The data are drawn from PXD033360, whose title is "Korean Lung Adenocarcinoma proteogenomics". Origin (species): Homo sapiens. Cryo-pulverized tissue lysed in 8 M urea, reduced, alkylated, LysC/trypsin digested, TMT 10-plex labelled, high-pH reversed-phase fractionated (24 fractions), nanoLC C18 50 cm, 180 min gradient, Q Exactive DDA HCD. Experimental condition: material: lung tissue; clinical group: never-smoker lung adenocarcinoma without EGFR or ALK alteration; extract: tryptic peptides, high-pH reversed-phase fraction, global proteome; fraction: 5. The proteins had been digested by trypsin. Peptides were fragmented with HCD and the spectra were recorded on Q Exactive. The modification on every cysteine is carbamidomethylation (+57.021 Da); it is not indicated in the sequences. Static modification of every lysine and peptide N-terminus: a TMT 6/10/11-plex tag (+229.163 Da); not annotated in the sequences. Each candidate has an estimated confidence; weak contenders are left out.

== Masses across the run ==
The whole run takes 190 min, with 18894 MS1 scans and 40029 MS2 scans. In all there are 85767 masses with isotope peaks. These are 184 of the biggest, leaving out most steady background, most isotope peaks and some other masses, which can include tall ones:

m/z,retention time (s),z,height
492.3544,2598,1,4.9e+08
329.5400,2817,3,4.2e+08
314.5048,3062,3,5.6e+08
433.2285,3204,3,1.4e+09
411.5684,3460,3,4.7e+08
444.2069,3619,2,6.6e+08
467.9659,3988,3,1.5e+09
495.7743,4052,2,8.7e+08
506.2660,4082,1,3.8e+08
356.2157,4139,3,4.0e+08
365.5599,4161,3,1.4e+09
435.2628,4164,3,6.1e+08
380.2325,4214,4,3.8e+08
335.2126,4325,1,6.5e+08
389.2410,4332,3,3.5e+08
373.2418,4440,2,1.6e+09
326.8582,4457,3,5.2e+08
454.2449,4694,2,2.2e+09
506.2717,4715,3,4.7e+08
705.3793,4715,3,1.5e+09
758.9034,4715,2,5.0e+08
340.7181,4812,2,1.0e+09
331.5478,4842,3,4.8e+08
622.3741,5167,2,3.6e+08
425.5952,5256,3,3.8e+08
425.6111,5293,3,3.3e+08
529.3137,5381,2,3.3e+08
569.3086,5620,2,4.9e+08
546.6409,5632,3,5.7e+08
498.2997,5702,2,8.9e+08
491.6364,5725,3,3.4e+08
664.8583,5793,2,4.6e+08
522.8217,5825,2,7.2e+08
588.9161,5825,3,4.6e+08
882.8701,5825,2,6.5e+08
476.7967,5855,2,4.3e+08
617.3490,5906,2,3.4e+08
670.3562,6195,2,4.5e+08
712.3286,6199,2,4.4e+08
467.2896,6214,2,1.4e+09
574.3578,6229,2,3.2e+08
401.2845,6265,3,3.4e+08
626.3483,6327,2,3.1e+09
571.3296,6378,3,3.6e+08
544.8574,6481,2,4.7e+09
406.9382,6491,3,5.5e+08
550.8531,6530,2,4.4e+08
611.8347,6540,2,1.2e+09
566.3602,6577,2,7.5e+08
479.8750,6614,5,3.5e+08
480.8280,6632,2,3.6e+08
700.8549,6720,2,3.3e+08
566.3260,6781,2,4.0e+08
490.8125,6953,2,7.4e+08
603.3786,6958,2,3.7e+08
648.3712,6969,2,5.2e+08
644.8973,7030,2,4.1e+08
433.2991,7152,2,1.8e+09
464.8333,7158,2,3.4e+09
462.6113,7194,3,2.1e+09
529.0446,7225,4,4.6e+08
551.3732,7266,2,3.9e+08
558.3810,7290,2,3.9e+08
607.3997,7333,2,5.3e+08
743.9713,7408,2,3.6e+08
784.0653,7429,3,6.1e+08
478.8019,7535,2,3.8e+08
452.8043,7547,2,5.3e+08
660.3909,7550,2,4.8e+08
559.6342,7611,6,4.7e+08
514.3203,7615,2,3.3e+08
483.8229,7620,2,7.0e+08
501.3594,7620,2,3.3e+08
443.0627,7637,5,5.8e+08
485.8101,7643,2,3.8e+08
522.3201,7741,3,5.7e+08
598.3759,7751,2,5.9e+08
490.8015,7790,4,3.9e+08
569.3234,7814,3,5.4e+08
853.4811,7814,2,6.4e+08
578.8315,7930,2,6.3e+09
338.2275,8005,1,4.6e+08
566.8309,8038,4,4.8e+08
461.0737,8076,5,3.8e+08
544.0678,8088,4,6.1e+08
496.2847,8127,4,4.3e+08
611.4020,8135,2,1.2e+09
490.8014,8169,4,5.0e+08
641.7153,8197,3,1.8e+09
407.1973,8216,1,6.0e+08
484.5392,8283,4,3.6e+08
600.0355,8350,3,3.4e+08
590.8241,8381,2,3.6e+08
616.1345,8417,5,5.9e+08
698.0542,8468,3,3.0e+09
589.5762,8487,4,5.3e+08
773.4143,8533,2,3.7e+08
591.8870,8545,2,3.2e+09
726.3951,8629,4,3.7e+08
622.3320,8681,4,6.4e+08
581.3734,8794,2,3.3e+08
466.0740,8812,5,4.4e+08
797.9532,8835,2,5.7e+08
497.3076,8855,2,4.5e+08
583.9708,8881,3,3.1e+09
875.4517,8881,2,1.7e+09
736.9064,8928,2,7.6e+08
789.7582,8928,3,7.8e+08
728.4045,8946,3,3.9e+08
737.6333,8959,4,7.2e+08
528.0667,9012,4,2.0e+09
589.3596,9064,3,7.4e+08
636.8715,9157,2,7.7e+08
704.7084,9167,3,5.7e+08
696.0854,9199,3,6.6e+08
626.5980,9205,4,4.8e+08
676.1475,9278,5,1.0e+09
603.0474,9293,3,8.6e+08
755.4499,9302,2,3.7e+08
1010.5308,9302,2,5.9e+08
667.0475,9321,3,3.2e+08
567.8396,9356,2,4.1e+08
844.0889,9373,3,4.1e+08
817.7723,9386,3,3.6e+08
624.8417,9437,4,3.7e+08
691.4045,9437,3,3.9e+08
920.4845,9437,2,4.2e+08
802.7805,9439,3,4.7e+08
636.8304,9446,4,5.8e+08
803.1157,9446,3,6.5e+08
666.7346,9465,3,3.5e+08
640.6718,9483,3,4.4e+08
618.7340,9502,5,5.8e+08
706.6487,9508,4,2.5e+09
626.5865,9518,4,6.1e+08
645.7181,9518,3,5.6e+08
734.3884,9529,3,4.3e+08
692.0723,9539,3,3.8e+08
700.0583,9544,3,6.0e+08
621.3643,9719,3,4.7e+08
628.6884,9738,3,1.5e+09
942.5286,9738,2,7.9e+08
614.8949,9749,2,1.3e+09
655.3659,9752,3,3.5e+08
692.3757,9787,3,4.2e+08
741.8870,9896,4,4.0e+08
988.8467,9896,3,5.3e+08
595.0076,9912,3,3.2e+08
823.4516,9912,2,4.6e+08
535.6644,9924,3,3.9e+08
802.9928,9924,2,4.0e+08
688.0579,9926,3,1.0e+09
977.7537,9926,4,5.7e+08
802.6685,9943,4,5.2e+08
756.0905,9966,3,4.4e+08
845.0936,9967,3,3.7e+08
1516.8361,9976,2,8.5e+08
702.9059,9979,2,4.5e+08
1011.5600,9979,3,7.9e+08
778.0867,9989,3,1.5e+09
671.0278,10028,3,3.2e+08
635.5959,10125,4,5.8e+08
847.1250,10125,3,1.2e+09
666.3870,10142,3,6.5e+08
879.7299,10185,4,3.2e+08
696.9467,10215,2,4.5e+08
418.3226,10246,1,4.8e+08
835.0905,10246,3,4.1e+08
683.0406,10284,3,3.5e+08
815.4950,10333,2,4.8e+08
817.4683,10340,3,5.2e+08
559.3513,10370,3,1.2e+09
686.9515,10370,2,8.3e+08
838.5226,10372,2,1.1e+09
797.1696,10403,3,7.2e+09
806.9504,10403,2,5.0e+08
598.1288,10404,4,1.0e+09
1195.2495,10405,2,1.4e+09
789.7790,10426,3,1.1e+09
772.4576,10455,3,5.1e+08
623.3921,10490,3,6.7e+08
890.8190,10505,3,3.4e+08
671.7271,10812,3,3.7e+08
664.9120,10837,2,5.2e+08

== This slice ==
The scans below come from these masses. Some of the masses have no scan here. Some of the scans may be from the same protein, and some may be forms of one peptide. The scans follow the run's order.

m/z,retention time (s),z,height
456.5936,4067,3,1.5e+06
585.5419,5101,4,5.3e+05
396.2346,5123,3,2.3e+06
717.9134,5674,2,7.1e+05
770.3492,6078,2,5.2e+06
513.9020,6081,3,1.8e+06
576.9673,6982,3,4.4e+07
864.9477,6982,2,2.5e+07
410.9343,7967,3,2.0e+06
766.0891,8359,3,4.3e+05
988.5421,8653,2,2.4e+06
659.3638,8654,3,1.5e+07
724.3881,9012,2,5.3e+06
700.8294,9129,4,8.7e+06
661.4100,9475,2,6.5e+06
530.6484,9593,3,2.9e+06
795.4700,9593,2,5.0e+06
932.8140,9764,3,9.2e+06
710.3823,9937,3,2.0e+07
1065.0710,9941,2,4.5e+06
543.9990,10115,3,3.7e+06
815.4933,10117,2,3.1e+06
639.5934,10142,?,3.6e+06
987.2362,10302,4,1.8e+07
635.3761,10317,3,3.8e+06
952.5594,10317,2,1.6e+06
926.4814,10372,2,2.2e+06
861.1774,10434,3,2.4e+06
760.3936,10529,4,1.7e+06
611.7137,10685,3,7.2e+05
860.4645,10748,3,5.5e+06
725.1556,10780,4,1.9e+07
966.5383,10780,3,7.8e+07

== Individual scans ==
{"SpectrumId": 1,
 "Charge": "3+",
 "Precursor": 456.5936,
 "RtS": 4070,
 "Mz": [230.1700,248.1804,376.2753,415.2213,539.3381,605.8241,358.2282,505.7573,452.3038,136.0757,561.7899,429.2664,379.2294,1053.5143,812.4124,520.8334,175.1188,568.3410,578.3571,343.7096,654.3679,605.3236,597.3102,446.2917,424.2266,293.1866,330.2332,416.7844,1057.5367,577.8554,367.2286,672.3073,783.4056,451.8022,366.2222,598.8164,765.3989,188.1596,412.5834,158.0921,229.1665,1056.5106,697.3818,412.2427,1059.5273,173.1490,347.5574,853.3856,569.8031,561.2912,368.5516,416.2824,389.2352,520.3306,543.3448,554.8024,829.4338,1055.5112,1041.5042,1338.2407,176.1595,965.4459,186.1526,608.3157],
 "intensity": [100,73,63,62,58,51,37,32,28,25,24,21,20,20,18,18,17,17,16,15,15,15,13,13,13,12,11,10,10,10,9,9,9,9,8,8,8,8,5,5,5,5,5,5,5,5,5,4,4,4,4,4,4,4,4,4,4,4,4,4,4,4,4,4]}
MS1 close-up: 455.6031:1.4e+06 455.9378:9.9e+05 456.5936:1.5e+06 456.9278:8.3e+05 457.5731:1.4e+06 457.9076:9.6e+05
Leading candidate: QAREDYK, very high, 99%
Matched peaks:
y1 376.2753
y2 539.3381
y3 654.3679
y4 783.4056
b1 358.2282
b2 429.2664
b3²⁺ 293.1866
b5 829.4338
b5²⁺ 415.2213
y4-H2O 765.3989
b2-NH3 412.2427
b3-NH3 568.3410
b4-NH3 697.3818
b5-NH3 812.4124
a1 330.2332
immonium Y 136.0757
whole tag 230.1700

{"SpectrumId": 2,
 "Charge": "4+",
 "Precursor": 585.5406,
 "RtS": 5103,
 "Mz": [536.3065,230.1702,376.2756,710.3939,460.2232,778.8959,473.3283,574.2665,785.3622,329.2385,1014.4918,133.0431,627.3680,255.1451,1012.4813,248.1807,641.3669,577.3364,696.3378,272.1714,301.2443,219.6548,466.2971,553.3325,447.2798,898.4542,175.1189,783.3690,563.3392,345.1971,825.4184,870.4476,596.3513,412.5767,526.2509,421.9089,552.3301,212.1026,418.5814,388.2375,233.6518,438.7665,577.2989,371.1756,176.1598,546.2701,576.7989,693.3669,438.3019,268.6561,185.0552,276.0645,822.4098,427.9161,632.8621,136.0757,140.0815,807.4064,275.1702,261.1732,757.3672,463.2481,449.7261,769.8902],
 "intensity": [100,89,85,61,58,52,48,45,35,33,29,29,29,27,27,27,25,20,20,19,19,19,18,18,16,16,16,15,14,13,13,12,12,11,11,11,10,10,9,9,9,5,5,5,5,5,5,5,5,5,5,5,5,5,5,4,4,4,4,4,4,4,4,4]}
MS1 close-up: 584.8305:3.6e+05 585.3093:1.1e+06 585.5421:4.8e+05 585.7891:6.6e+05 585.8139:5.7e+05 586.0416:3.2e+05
Leading candidate: VHTGLRPYQCDSCCK, very high, 99%
Matched peaks:
y1 376.2756
y2 536.3065
y2²⁺ 268.6561
y3 696.3378
y4 783.3690
b1 329.2385
b2 466.2971
b2²⁺ 233.6518
b6²⁺ 447.2798
b8²⁺ 577.3364
b9²⁺ 641.3669
b9³⁺ 427.9161
b11²⁺ 778.8959
b12²⁺ 822.4098
b3-H2O²⁺ 275.1702
b6-NH3²⁺ 438.7665
b11-H2O²⁺ 769.8902
a1 301.2443
a2 438.3019
immonium C(cam) 133.0431
immonium Y 136.0757
whole tag 230.1702
Another precursor seems to contribute: DDNPNLPR (2+), giving y1 175.1189, y2 272.1714, b2 460.2232, b3 574.2665, y5 596.3513, y6 710.3939, b5 785.3622, y7 825.4184

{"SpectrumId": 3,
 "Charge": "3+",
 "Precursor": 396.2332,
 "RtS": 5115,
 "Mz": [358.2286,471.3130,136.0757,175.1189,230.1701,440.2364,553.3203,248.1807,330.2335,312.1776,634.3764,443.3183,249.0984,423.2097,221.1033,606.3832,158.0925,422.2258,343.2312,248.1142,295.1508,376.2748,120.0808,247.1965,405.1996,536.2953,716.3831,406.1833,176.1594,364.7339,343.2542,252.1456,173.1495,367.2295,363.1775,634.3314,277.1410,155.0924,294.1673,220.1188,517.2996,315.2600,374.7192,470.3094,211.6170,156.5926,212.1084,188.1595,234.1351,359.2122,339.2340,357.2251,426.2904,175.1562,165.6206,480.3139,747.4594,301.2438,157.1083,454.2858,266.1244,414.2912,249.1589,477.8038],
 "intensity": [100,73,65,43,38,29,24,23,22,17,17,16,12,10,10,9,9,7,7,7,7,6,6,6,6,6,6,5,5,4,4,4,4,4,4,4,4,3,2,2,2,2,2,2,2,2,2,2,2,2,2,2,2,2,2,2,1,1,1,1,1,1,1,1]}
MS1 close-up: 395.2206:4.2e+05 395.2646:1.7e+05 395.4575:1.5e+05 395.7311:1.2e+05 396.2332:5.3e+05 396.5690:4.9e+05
Leading candidate: QLYLQHR, very high, 99%
Matched peaks:
y1 175.1189
y2 312.1776
y2²⁺ 156.5926
y3 440.2364
y4 553.3203
y5 716.3831
b1 358.2286
b2 471.3130
b3 634.3764
b4 747.4594
y1-H2O 157.1083
y1-NH3 158.0925
y2-H2O 294.1673
y2-NH3 295.1508
y3-H2O 422.2258
y3-NH3 423.2097
y3-NH3²⁺ 212.1084
y4-NH3 536.2953
b2-NH3 454.2858
a1 330.2335
a2 443.3183
a3 606.3832
int QH 266.1244
immonium Y 136.0757
whole tag 230.1701

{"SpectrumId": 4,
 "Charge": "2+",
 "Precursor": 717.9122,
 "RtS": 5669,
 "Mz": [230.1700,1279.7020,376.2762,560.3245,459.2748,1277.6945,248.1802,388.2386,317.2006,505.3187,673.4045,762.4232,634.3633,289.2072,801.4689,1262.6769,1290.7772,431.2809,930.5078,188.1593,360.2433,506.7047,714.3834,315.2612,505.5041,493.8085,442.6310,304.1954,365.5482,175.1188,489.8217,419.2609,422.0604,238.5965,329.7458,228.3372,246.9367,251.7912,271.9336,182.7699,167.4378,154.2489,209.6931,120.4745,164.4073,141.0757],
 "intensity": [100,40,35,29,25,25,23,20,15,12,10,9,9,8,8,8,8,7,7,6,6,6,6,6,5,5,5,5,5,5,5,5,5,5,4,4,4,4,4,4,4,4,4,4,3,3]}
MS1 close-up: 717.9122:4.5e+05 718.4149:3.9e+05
Leading candidate: SAATLQQ[Deamidated]EK, very high, 99%
Matched peaks:
y1 376.2762
y2 505.3187
y3 634.3633
y4 762.4232
b1 317.2006
b2 388.2386
b3 459.2748
b4 560.3245
b5 673.4045
b6 801.4689
b7 930.5078
a1 289.2072
a2 360.2433
a3 431.2809
whole tag 230.1700

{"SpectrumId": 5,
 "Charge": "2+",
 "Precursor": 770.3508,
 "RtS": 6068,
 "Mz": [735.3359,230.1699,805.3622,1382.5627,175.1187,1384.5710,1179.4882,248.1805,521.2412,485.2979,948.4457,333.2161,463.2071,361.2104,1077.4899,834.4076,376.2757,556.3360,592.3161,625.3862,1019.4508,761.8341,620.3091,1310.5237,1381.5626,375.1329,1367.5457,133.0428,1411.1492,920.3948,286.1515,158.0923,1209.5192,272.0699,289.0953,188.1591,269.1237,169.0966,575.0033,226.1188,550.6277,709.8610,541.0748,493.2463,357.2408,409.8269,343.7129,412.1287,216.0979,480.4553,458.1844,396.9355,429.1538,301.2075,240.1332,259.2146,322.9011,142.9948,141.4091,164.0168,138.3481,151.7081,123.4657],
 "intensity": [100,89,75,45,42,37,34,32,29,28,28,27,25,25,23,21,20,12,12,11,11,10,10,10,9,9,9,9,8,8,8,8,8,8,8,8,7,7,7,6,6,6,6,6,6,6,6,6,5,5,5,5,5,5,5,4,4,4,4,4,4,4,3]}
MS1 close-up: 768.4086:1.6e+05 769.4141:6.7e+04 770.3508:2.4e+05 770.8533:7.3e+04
Leading candidate: MCVDVNECQR, very high, 99%
Matched peaks:
y1 175.1187
y3 463.2071
y6 805.3622
y7 920.3948
y8 1019.4508
y9 1179.4882
b1 361.2104
b2 521.2412
b3 620.3091
b4 735.3359
b5 834.4076
b6 948.4457
b7 1077.4899
y1-NH3 158.0923
y2-NH3 286.1515
a1 333.2161
a2 493.2463
a3 592.3161
precursor-NH3²⁺ 761.8341
int CQ 289.0953
int CVD 375.1329
int DVNE 458.1844
immonium C(cam) 133.0428
whole tag 230.1699

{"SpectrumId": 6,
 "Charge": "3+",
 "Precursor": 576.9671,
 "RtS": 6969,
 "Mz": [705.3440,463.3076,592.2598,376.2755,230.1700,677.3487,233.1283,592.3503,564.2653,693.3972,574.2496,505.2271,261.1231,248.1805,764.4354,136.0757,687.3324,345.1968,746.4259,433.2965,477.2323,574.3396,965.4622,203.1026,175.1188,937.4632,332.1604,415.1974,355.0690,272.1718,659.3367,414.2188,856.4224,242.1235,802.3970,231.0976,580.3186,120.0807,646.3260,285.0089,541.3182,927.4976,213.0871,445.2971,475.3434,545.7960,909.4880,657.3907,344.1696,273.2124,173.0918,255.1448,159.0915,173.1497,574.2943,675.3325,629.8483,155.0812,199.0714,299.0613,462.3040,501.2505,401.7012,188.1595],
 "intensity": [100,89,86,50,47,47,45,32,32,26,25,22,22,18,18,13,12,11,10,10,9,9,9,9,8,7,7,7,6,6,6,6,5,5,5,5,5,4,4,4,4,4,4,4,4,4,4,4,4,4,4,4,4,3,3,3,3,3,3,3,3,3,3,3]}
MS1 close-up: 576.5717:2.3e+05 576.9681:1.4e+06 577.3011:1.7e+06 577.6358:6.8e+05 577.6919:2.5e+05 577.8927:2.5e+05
Leading candidate: DCSLPYATESK, very high, 99%
Matched peaks:
y1 376.2755
y2 463.3076
y3 592.3503
y4 693.3972
y5 764.4354
y6 927.4976
b1 345.1968
b2 505.2271
b3 592.2598
b4 705.3440
b5 802.3970
b6 965.4622
y2-H2O 445.2971
y3-H2O 574.3396
y5-H2O 746.4259
y6-H2O 909.4880
b3-H2O 574.2496
b4-H2O 687.3324
a2 477.2323
a3 564.2653
a4 677.3487
a6 937.4632
int AT-H2O 155.0812
int AT 173.0918
int TE-CO 203.1026
int TE-H2O 213.0871
int TE 231.0976
int PY-CO 233.1283
int PY 261.1231
int PYA 332.1604
immonium Y 136.0757
whole tag 230.1700

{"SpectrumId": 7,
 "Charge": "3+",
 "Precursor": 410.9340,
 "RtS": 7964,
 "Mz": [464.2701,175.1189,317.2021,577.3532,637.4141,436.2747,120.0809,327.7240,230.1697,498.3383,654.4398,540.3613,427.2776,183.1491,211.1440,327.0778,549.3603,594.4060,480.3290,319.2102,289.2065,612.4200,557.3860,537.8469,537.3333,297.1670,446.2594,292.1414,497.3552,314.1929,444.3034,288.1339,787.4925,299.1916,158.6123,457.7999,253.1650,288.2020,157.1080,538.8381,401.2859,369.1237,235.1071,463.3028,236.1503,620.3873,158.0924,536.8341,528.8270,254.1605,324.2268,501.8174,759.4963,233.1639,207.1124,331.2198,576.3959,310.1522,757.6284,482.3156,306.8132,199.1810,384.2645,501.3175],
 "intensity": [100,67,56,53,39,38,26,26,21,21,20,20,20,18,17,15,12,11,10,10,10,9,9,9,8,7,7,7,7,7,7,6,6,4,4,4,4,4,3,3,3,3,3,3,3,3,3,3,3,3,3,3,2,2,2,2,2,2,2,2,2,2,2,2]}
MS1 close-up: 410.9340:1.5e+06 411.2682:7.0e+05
Leading candidate: SFLPLIRR, very high, 99%
Matched peaks:
y1 175.1189
y2 331.2198
y3 444.3034
y4 557.3860
y5 654.4398
y5²⁺ 327.7240
y6²⁺ 384.2645
y7²⁺ 457.7999
b1 317.2021
b2 464.2701
b3 577.3532
b5 787.4925
y1-H2O 157.1080
y1-NH3 158.0924
y2-NH3 314.1929
y3-NH3 427.2776
y4-NH3 540.3613
y5-NH3 637.4141
y5-NH3²⁺ 319.2102
b2-H2O 446.2594
a1 289.2065
a2 436.2747
a3 549.3603
a5 759.4963
int LP-CO 183.1491
int LP 211.1440
int LPL 324.2268
int PLIR 480.3290
immonium F 120.0809
whole tag 230.1697

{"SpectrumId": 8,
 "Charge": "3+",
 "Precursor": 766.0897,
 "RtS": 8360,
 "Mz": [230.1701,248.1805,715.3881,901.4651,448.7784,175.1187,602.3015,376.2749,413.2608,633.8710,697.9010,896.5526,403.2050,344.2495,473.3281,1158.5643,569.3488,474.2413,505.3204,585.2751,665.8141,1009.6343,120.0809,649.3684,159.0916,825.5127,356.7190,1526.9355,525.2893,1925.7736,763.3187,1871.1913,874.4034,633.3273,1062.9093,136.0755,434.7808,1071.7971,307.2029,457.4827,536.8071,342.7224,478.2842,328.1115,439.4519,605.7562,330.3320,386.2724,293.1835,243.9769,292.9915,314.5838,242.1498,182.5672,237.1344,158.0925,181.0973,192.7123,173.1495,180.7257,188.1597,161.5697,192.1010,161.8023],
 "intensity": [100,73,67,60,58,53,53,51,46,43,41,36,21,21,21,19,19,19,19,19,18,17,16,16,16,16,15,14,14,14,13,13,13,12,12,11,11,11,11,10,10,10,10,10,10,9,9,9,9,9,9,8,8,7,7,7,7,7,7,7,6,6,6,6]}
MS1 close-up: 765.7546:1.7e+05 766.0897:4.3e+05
Leading candidate: RPSAALALQEQWLQAGNGR selected as M+1, very high, 99%
Matched peaks:
y1 175.1187
y4 403.2050
y5 474.2413
y6 602.3015
y7 715.3881
y8 901.4651
y10 1158.5643
b1 386.2724
b5²⁺ 356.7190
b6 825.5127
b6²⁺ 413.2608
b7 896.5526
b7²⁺ 448.7784
b8 1009.6343
b8²⁺ 505.3204
b9²⁺ 569.3488
b10²⁺ 633.8710
b11²⁺ 697.9010
y1-NH3 158.0925
y6-NH3 585.2751
int LQ 242.1498
immonium W 159.0916
whole tag 230.1701

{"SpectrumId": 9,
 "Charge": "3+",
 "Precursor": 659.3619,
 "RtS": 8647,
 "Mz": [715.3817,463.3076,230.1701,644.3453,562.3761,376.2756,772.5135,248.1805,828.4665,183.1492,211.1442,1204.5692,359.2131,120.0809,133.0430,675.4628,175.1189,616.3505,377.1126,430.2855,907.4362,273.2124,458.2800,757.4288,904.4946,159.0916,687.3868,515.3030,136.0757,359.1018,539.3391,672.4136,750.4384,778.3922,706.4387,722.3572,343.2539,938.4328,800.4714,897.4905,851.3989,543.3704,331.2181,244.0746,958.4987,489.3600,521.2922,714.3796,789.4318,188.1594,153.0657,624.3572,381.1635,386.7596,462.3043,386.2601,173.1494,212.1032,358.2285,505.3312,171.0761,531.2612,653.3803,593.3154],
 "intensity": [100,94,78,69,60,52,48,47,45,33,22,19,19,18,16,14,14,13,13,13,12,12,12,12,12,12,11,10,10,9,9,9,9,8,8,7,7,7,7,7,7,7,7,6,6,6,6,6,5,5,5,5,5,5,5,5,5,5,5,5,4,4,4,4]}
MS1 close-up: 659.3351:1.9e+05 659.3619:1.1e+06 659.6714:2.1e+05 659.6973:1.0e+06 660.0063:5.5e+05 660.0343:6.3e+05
Leading candidate: EVGEAICTDPLVSK, very high, 99%
Matched peaks:
y1 376.2756
y2 463.3076
y3 562.3761
y4 675.4628
y5 772.5135
y5²⁺ 386.7596
b1 359.2131
b2 458.2800
b3 515.3030
b4 644.3453
b5 715.3817
b6 828.4665
b9 1204.5692
a1 331.2181
a2 430.2855
a4 616.3505
a5 687.3868
a6 800.4714
int PL-CO 183.1492
int PL 211.1442
int CTD-H2O 359.1018
int CTD 377.1126
immonium C(cam) 133.0430
whole tag 230.1701

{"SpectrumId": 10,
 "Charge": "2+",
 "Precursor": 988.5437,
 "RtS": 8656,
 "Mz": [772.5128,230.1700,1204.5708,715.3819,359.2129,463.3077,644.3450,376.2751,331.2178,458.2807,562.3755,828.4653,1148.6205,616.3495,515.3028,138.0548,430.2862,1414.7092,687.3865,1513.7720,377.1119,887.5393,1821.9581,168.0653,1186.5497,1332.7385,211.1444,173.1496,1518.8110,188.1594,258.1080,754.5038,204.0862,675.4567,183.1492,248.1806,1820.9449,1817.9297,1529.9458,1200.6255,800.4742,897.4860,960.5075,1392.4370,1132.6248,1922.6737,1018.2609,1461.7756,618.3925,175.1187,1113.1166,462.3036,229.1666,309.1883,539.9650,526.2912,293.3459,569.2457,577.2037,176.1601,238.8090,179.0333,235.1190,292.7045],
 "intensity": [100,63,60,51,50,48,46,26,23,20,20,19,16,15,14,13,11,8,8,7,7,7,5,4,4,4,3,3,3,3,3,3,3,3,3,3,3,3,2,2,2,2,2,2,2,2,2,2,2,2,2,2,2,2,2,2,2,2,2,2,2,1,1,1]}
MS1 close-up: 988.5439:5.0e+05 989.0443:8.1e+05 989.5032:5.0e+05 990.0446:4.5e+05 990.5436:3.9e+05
The same neutral mass as scan 9, in a different charge state and at about the same time. Shared peaks include scan 9's b5, b6, b9, y1, y2, y3, y4 and y5.
Leading candidate: EVGEAICTDPLVSK, very high, 99%
Matched peaks:
y1 376.2751
y2 463.3077
y3 562.3755
y4 675.4567
y5 772.5128
y6 887.5393
y8 1148.6205
y10 1332.7385
y11 1461.7756
y12 1518.8110
b1 359.2129
b2 458.2807
b3 515.3028
b4 644.3450
b5 715.3819
b6 828.4653
b9 1204.5708
b11 1414.7092
b12 1513.7720
y5-H2O 754.5038
b9-H2O 1186.5497
a1 331.2178
a2 430.2862
a4 616.3495
a5 687.3865
a6 800.4742
int PL-CO 183.1492
int PL 211.1444
int GEA 258.1080
int CTD 377.1119
whole tag 230.1700

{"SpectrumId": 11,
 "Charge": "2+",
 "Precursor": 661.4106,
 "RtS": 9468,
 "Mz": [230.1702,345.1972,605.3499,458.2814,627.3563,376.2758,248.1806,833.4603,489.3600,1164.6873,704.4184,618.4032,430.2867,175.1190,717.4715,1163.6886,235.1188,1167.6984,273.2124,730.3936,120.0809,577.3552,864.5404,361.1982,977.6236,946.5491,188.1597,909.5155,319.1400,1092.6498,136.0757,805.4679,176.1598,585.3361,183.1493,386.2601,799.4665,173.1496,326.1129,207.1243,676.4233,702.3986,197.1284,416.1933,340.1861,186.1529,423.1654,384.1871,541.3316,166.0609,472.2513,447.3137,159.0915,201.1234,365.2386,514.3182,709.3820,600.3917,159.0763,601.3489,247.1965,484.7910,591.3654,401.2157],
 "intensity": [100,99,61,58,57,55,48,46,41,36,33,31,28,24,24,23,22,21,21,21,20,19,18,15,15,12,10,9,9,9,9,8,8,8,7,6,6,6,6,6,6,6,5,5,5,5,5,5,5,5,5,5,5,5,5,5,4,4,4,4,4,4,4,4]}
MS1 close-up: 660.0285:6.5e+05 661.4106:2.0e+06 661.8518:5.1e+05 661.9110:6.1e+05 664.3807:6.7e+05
Leading candidate: DLFVELK, very high, 99%
Matched peaks:
y1 376.2758
y2 489.3600
y3 618.4032
y4 717.4715
y5 864.5404
y6 977.6236
b1 345.1972
b2 458.2814
b3 605.3499
b4 704.4184
b5 833.4603
b6 946.5491
y3-H2O 600.3917
a2 430.2867
a3 577.3552
a4 676.4233
a5 805.4679
immonium F 120.0809
whole tag 230.1702

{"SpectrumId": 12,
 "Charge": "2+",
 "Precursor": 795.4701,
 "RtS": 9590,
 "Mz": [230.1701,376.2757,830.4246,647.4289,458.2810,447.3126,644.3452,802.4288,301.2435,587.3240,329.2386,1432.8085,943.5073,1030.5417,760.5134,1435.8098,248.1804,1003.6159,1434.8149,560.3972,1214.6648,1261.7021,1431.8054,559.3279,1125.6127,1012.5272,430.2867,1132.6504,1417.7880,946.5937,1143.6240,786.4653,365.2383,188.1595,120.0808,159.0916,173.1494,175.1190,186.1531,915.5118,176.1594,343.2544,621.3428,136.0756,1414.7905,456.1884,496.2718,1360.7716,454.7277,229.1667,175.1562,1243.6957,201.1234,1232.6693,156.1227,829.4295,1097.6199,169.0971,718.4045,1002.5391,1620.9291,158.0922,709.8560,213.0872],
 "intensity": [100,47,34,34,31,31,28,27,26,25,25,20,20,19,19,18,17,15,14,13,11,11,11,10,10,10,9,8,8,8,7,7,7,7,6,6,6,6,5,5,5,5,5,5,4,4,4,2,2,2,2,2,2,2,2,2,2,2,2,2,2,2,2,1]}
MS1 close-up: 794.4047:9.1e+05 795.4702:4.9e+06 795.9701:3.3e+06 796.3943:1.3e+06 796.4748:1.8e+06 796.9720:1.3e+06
Leading candidate: VEEGWLSLAK, very high, 99%
Matched peaks:
y1 376.2757
y2 447.3126
y3 560.3972
y4 647.4289
y5 760.5134
y6 946.5937
y7 1003.6159
y8 1132.6504
y9 1261.7021
b1 329.2386
b2 458.2810
b3 587.3240
b4 644.3452
b5 830.4246
b6 943.5073
b7 1030.5417
b8 1143.6240
b9 1214.6648
y9-H2O 1243.6957
b7-H2O 1012.5272
b8-H2O 1125.6127
a1 301.2435
a2 430.2867
a3 559.3279
a5 802.4288
a6 915.5118
a7 1002.5391
precursor-H2O²⁺ 786.4653
int LS 201.1234
immonium W 159.0916
whole tag 230.1701

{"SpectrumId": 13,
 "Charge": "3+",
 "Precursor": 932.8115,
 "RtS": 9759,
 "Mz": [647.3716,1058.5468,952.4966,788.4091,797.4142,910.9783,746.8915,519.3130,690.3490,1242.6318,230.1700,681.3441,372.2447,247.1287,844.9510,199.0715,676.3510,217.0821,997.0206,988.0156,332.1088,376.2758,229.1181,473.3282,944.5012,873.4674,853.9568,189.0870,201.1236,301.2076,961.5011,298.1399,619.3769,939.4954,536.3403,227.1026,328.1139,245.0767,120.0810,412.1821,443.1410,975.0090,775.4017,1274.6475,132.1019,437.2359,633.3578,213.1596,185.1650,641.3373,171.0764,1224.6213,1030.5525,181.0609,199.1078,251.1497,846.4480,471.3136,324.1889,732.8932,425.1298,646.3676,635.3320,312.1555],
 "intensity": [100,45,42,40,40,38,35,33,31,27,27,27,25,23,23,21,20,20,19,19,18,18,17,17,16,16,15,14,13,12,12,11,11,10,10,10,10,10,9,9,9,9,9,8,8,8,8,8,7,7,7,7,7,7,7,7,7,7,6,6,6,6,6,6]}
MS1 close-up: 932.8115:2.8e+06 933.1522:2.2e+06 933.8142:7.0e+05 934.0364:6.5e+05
Leading candidate: AAFQPEANPSHLTLNTALVESEDL, very high, 99%
Matched peaks:
y1 132.1019
y2 247.1287
b1 301.2076
b2 372.2447
b3 519.3130
b4 647.3716
b6 873.4674
b7 944.5012
b8 1058.5468
b10 1242.6318
b11²⁺ 690.3490
b12²⁺ 746.8915
b13²⁺ 797.4142
b14²⁺ 853.9568
b15²⁺ 910.9783
b16²⁺ 961.5011
b17²⁺ 997.0206
y2-H2O 229.1181
b10-H2O 1224.6213
b11-H2O²⁺ 681.3441
b13-H2O²⁺ 788.4091
b14-H2O²⁺ 844.9510
b16-H2O²⁺ 952.4966
b17-H2O²⁺ 988.0156
a4 619.3769
a8 1030.5525
int LV-CO 185.1650
int ES-CO 189.0870
int ES-H2O 199.0715
int PE-CO 199.1078
int LV 213.1596
int ES 217.0821
int PE 227.1026
int ED 245.0767
int HL 251.1497
int PEA 298.1399
int SED 332.1088
int PEAN 412.1821
immonium F 120.0810
whole tag 230.1700

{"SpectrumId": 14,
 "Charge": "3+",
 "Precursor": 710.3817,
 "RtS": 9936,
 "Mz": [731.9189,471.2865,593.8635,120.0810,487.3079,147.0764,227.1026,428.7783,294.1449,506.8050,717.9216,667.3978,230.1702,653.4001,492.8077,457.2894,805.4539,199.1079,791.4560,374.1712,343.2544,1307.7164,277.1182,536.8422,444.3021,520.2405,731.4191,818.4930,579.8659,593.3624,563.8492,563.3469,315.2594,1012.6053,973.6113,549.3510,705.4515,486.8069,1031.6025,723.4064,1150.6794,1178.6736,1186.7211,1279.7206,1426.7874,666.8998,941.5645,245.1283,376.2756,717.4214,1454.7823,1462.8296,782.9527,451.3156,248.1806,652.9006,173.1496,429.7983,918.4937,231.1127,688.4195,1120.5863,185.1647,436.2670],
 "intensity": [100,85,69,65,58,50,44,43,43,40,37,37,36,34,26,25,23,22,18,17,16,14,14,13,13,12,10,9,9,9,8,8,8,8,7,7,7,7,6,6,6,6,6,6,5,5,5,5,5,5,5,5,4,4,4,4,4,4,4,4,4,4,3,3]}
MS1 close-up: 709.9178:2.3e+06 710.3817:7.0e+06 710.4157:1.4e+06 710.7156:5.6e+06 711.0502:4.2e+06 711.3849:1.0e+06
Leading candidate: LTGKDVNFEFPEFQ, very high, 99%
Matched peaks:
y1 147.0764
y2 294.1449
y4 520.2405
b1 343.2544
b2 444.3021
b4²⁺ 429.7983
b5 973.6113
b5²⁺ 487.3079
b6²⁺ 536.8422
b7 1186.7211
b7²⁺ 593.8635
b8²⁺ 667.3978
b9 1462.8296
b9²⁺ 731.9189
b10²⁺ 805.4539
b12²⁺ 918.4937
y2-NH3 277.1182
b9-NH3²⁺ 723.4064
a1 315.2594
int PE-CO 199.1079
int PE 227.1026
int FP 245.1283
int EFP 374.1712
immonium F 120.0810
whole tag 230.1702

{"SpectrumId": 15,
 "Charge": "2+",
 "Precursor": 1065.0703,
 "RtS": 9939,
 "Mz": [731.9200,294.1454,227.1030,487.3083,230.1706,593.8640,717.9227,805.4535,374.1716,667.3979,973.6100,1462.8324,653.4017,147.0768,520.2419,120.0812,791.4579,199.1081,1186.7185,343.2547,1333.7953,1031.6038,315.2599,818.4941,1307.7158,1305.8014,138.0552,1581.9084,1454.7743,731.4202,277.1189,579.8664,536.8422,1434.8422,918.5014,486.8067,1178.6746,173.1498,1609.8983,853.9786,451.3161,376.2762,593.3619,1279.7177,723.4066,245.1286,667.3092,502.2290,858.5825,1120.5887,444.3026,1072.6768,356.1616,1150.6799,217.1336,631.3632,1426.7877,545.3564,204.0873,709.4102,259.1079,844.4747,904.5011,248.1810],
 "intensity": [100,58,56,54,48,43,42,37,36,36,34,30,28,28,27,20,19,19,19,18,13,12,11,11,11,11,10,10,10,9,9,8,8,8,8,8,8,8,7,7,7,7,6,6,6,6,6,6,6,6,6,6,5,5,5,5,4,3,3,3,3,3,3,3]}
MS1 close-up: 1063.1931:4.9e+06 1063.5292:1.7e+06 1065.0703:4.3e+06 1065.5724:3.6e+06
Same neutral mass as scan 14, in a different charge state and at about the same time. Shared peaks include that scan's b8²⁺, b9, b9²⁺, b10²⁺, b12²⁺, y1, y2 and y4.
Leading candidate: LTGKDVNFEFPEFQ, very high, 99%
Matched peaks:
y1 147.0768
y2 294.1454
y4 520.2419
y5 667.3092
b1 343.2547
b2 444.3026
b4 858.5825
b5 973.6100
b6 1072.6768
b7 1186.7185
b7²⁺ 593.8640
b8 1333.7953
b8²⁺ 667.3979
b9 1462.8324
b9²⁺ 731.9200
b10 1609.8983
b10²⁺ 805.4535
b11²⁺ 853.9786
b12²⁺ 918.5014
y2-NH3 277.1189
y4-H2O 502.2290
b9-NH3²⁺ 723.4066
a1 315.2599
a8 1305.8014
a9 1434.8422
a10 1581.9084
int PE-CO 199.1081
int FP-CO 217.1336
int PE 227.1030
int FP 245.1286
int EFP-H2O 356.1616
int EFP 374.1716
int TGKD 631.3632
immonium F 120.0812
whole tag 230.1706

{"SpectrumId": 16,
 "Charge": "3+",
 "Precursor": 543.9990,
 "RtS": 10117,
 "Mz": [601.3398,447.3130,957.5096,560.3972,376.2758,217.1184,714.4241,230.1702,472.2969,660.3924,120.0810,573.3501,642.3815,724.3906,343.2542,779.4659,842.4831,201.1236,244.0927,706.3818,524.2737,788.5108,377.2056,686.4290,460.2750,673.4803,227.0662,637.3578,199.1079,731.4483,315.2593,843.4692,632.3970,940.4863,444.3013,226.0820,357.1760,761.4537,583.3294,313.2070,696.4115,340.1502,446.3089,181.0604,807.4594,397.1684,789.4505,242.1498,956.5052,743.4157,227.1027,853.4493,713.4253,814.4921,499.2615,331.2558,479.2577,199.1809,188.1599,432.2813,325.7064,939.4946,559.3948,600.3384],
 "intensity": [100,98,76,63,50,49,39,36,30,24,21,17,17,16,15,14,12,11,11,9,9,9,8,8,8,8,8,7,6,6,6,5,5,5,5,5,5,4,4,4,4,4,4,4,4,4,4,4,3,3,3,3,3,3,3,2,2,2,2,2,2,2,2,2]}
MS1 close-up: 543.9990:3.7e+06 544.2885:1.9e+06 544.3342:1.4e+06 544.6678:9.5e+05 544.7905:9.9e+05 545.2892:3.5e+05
Leading candidate: LEELQDILAK, very high, 99%
Matched peaks:
y1 376.2758
y2 447.3130
y3 560.3972
y4 673.4803
y5 788.5108
b1 343.2542
b2 472.2969
b3 601.3398
b4 714.4241
b5 842.4831
b6 957.5096
b3-H2O 583.3294
b4-H2O 696.4115
b6-H2O 939.4946
b6-NH3 940.4863
a1 315.2593
a2 444.3013
a3 573.3501
a4 686.4290
a5 814.4921
int LQ 242.1498
int QD 244.0927
int LQD 357.1760
whole tag 230.1702

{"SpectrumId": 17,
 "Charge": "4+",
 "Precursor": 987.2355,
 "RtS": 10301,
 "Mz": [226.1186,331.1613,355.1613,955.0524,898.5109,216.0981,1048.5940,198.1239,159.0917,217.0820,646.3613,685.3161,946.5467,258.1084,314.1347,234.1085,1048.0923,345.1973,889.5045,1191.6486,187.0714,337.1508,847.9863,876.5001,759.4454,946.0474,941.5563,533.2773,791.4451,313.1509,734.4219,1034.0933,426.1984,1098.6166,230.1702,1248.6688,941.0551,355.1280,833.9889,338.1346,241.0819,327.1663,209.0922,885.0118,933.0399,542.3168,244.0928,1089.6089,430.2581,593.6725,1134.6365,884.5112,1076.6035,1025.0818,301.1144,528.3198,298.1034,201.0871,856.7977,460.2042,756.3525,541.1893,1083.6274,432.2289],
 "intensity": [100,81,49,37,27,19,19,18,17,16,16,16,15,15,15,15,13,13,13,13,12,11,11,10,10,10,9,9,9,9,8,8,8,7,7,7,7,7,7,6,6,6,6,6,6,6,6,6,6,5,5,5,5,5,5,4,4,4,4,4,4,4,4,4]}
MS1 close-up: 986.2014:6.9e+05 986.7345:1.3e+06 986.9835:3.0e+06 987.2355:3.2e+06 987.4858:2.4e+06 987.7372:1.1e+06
Leading candidate: DSTLIM[Oxidation]QLLRDNLTLWTADNAGEEGGEAPQEPQS selected as M+1, moderate, 80%
Matched peaks:
y2 234.1085
y3 331.1613
y4 460.2042
y6 685.3161
y7 756.3525
b1 345.1973
b2 432.2289
b3 533.2773
b4 646.3613
b5 759.4454
y2-H2O 216.0981
y2-NH3 217.0820
y3-H2O 313.1509
y3-NH3 314.1347
b8-CH4SO 1083.6274
int EGG 244.0928
int AGE 258.1084
int ADN 301.1144
int PQE-H2O 337.1508
int PQE 355.1613
int EAPQ 426.1984
immonium W 159.0917
whole tag 230.1702

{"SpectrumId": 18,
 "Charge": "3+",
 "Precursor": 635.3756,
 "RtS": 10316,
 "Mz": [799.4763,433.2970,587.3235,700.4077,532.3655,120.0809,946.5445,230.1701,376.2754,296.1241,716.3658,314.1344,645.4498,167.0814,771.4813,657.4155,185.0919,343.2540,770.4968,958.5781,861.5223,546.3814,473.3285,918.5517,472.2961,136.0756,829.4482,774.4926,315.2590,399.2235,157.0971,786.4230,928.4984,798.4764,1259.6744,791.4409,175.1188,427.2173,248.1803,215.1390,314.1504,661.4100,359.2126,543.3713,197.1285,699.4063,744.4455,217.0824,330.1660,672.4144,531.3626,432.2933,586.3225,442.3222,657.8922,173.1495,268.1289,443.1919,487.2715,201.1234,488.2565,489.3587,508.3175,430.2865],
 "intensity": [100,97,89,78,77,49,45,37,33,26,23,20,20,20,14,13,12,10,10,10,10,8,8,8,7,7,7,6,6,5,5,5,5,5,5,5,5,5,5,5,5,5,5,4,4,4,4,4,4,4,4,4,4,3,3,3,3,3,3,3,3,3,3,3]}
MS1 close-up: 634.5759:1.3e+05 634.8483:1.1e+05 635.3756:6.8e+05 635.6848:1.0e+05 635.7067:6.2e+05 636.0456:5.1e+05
Leading candidate: LEDLVFPSEIVGK, very high, 99%
Matched peaks:
y1 376.2754
y2 433.2970
y3 532.3655
y4 645.4498
y5 774.4926
y6 861.5223
y7 958.5781
b1 343.2540
b2 472.2961
b3 587.3235
b4 700.4077
b5 799.4763
b6 946.5445
b9 1259.6744
a1 315.2590
a4 672.4144
a5 771.4813
a6 918.5517
int VG 157.0971
int PS-H2O 167.0814
int PS 185.0919
int SE 217.0824
int PSE-H2O 296.1241
int PSE 314.1344
int SEI 330.1660
int EIVG 399.2235
int PSEI 427.2173
immonium F 120.0809
whole tag 230.1701

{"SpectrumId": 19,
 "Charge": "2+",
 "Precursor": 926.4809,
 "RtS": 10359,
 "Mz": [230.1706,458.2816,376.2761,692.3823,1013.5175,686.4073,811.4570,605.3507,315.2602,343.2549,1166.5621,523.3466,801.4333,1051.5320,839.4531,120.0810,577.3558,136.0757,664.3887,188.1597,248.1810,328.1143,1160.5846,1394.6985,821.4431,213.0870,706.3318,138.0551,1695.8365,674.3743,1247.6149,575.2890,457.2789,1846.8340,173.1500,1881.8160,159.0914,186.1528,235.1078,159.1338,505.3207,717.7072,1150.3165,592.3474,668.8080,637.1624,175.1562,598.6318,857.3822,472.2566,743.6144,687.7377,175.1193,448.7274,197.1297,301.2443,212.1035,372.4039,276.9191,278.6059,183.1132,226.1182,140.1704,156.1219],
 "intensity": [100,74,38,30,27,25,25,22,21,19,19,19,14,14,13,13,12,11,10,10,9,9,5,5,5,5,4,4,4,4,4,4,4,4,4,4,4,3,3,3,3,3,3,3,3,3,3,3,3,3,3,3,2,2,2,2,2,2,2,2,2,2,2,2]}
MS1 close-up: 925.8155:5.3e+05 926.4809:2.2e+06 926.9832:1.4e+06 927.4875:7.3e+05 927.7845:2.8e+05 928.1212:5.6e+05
Leading candidate: LDFSFPDDYFK, very high, 99%
Matched peaks:
y1 376.2761
y2 523.3466
y3 686.4073
y4 801.4333
y6 1013.5175
y7 1160.5846
y8 1247.6149
y9 1394.6985
b1 343.2549
b2 458.2816
b3 605.3507
b4 692.3823
b5 839.4531
b7 1051.5320
b8 1166.5621
b4-H2O 674.3743
b5-H2O 821.4431
a1 315.2602
a3 577.3558
a4 664.3887
a5 811.4570
int PD 213.0870
int FS 235.1078
int PDD 328.1143
immonium F 120.0810
immonium Y 136.0757
whole tag 230.1706

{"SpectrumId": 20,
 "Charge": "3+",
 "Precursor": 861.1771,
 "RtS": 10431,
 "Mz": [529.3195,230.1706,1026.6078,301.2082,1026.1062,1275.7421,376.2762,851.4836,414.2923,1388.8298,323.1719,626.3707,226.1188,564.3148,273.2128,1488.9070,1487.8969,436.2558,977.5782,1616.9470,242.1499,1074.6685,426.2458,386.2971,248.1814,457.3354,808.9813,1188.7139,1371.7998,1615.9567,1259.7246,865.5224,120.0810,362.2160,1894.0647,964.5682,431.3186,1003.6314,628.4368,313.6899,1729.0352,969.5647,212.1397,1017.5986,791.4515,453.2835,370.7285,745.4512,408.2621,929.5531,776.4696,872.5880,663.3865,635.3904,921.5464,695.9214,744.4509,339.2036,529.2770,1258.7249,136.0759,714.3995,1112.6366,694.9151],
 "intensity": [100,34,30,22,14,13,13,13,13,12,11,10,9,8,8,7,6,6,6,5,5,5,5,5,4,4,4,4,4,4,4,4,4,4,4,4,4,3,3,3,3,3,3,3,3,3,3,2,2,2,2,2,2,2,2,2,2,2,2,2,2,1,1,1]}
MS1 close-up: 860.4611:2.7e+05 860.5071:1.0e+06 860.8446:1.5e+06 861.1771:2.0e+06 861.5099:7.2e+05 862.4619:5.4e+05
Leading candidate: ALDPPQLQVISNAMNLLRK selected as M+2, very high, 99%
Matched peaks:
y1 376.2762
y5 872.5880
y6 1003.6314
y7 1074.6685
y8 1188.7139
y9 1275.7421
y10 1388.8298
y10²⁺ 694.9151
y11 1487.8969
y11²⁺ 744.4509
y12 1615.9567
y13 1729.0352
y15²⁺ 977.5782
y16²⁺ 1026.1062
b1 301.2082
b2 414.2923
b3 529.3195
b4 626.3707
b6 851.4836
b7 964.5682
y3-NH3 628.4368
y9-NH3 1258.7249
y10-NH3 1371.7998
y16-NH3²⁺ 1017.5986
a1 273.2128
a2 386.2971
int PQ 226.1188
int QL 242.1499
int PPQ 323.1719
int PQL 339.2036
int PPQL 436.2558
int PPQLQ 564.3148
int PPQLQV 663.3865
whole tag 230.1706
y16²⁺ 13C 1026.6078
y9-NH3 13C 1259.7246
y11 13C 1488.9070
y12 13C 1616.9470

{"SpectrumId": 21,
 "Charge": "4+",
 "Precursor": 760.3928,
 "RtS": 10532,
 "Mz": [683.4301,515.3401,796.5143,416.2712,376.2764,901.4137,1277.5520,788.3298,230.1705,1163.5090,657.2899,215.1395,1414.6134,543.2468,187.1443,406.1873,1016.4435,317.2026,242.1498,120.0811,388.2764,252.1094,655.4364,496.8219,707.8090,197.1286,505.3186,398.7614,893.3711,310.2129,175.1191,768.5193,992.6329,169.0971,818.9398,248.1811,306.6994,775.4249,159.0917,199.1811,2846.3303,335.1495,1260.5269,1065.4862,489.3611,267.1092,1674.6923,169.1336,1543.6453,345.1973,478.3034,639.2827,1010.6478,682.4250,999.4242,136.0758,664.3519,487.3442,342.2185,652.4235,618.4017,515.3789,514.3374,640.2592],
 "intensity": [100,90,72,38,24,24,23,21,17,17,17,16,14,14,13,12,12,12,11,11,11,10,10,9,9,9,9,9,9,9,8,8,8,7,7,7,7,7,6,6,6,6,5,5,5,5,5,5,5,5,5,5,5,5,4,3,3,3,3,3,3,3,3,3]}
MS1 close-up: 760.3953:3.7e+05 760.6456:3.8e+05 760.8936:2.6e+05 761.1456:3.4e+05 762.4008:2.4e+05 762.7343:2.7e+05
Leading candidate: SVVPALITLLQMEHNFDIMNHACR, very high, 99%
Matched peaks:
y1 175.1191
y2 335.1495
y3 406.1873
y4 543.2468
y5 657.2899
y6 788.3298
y7 901.4137
y8 1016.4435
y9 1163.5090
y10 1277.5520
y10²⁺ 639.2827
y11 1414.6134
y11²⁺ 707.8090
y12 1543.6453
y13 1674.6923
y17²⁺ 1065.4862
b1 317.2026
b2 416.2712
b3 515.3401
b5 683.4301
b6 796.5143
b8 1010.6478
y5-NH3 640.2592
y8-NH3 999.4242
y10-NH3 1260.5269
y14-NH3²⁺ 893.3711
b8-H2O 992.6329
a2 388.2764
a3 487.3442
a5 655.4364
a6 768.5193
int PA 169.0971
int VP-CO 169.1336
int IT-CO 187.1443
int VP 197.1286
int IT 215.1395
int LQ 242.1498
int HN 252.1094
int EH 267.1092
immonium F 120.0811
whole tag 230.1705

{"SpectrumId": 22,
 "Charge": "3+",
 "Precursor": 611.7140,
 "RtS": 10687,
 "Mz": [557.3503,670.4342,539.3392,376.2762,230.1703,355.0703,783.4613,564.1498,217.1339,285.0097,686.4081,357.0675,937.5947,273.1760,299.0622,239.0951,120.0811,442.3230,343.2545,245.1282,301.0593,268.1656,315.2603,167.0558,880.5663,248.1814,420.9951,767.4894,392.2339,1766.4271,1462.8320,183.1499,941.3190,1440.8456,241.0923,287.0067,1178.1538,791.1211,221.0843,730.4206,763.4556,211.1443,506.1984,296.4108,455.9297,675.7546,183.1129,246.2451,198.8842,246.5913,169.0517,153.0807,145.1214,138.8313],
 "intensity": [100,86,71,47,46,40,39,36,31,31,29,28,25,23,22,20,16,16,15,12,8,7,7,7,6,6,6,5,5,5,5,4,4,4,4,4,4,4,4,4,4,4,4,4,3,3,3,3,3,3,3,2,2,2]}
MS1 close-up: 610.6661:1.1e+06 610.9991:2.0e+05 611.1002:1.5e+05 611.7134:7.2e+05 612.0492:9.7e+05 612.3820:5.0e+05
Leading candidate: LVDLPLGLPFYK, very high, 99%
Matched peaks:
y1 376.2762
y2 539.3392
y3 686.4081
y4 783.4613
y4²⁺ 392.2339
b1 343.2545
b2 442.3230
b3 557.3503
b4 670.4342
b5 767.4894
b6 880.5663
b7 937.5947
a1 315.2603
int LP-CO 183.1499
int LP 211.1443
int PF-CO 217.1339
int PF 245.1282
int PLG 268.1656
immonium F 120.0811
whole tag 230.1703

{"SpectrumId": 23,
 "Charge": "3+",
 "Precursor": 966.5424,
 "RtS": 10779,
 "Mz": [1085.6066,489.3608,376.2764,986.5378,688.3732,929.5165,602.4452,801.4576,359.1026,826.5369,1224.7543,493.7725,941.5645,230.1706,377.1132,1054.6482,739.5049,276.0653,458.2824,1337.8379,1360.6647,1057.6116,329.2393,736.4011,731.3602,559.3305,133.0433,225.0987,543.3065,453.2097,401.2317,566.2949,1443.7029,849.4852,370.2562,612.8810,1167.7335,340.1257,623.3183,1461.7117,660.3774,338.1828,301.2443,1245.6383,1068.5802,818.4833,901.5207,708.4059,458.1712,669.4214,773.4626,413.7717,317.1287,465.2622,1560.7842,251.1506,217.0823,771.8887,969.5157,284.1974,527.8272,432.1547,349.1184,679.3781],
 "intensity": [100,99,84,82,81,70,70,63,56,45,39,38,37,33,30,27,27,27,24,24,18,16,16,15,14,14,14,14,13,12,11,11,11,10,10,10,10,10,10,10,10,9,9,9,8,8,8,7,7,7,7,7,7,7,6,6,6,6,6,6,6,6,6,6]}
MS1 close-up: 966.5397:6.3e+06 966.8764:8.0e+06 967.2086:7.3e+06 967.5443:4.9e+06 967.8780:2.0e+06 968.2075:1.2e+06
Leading candidate: VETELQGVCDTVLGLLDSHLIK, very high, 99%
Matched peaks:
y1 376.2764
y2 489.3608
y3 602.4452
y4 739.5049
y4²⁺ 370.2562
y5 826.5369
y5²⁺ 413.7717
y6 941.5645
y7 1054.6482
y7²⁺ 527.8272
y8 1167.7335
y9 1224.7543
y9²⁺ 612.8810
y10 1337.8379
y10²⁺ 669.4214
b1 329.2393
b2 458.2824
b3 559.3305
b4 688.3732
b5 801.4576
b6 929.5165
b7 986.5378
b8 1085.6066
b9 1245.6383
b10 1360.6647
b11 1461.7117
b12 1560.7842
y13-NH3²⁺ 818.4833
b7-NH3 969.5157
b8-NH3 1068.5802
b11-H2O 1443.7029
a1 301.2443
a4 660.3774
a5 773.4626
a6 901.5207
a8 1057.6116
int DT 217.0823
int SH 225.0987
int HL 251.1506
int CD 276.0653
int LGL 284.1974
int GVC 317.1287
int SHL 338.1828
int DSH 340.1257
int CDT-H2O 359.1026
int CDT 377.1132
int GVCD 432.1547
int LDSH 453.2097
immonium C(cam) 133.0433
whole tag 230.1706

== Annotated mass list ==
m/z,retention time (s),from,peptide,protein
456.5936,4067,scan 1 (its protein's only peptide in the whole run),QAREDYK,SH2D4A (rests on one peptide)
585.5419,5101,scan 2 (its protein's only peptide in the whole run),VHTGLRPYQCDSCCK,ZBTB7A (rests on one peptide)
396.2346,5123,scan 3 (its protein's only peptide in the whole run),QLYLQHR,NAGLU (rests on one peptide)
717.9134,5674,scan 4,SAATLQQ[Deamidated]EK,FBLN1
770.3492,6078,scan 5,MCVDVNECQR,FBLN1
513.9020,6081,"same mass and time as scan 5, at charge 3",MCVDVNECQR,FBLN1
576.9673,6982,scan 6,DCSLPYATESK,FBLN1
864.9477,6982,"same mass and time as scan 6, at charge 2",DCSLPYATESK,FBLN1
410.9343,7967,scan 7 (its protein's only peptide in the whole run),SFLPLIRR,BDH1 (rests on one peptide)
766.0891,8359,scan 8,RPSAALALQEQWLQAGNGR selected as M+1,TRIO
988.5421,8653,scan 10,EVGEAICTDPLVSK,ALDH5A1
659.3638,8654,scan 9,EVGEAICTDPLVSK,ALDH5A1
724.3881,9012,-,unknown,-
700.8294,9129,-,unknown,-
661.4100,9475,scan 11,DLFVELK,GPC4
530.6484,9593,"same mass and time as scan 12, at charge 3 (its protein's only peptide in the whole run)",VEEGWLSLAK,VMA22 (rests on one peptide)
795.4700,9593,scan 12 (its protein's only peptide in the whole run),VEEGWLSLAK,VMA22 (rests on one peptide)
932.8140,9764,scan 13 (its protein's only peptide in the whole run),AAFQPEANPSHLTLNTALVESEDL,PALLD (rests on one peptide)
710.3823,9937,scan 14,LTGKDVNFEFPEFQ,RPS7
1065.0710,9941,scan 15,LTGKDVNFEFPEFQ,RPS7
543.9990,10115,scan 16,LEELQDILAK,TRIO
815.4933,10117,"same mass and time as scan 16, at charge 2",LEELQDILAK,TRIO
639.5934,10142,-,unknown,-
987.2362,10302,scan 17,DSTLIM[Oxidation]QLLRDNLTLWTADNAGEEGGEAPQEPQS selected as M+1 (uncertain),"SFN, if the peptide is right"
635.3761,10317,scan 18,LEDLVFPSEIVGK,RPS7
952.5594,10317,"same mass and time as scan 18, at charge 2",LEDLVFPSEIVGK,RPS7
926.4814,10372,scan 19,LDFSFPDDYFK,TRIO
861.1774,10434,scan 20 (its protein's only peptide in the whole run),ALDPPQLQVISNAMNLLRK selected as M+2,DHX29 (rests on one peptide)
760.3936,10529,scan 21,SVVPALITLLQMEHNFDIMNHACR,TRIP12
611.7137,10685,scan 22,LVDLPLGLPFYK,TRIP12
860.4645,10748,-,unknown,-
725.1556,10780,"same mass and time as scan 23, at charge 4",VETELQGVCDTVLGLLDSHLIK,SFN
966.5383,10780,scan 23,VETELQGVCDTVLGLLDSHLIK,SFN

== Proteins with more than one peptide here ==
- Scans 4, 5 and 6: 3 peptides of Fibulin-1 (FBLN1, P23142). These scans cover residues 49-59, 396-405 and 563-571 of its 703 residues.
- Scans 8, 16 and 19: 3 peptides of Triple functional domain protein (TRIO, O75962). These scans cover residues 234-243, 3007-3017 and 3038-3056 of its 3097 residues.
- Scans 14, 15 and 18: 2 peptides of Small ribosomal subunit protein eS7 (RPS7, P62081). These scans cover residues 130-142 and 180-193 of its 194 residues.
- Scans 21 and 22: 2 peptides of E3 ubiquitin-protein ligase TRIP12 (TRIP12, Q14669). These scans cover residues 480-503 and 1713-1724 of its 1992 residues.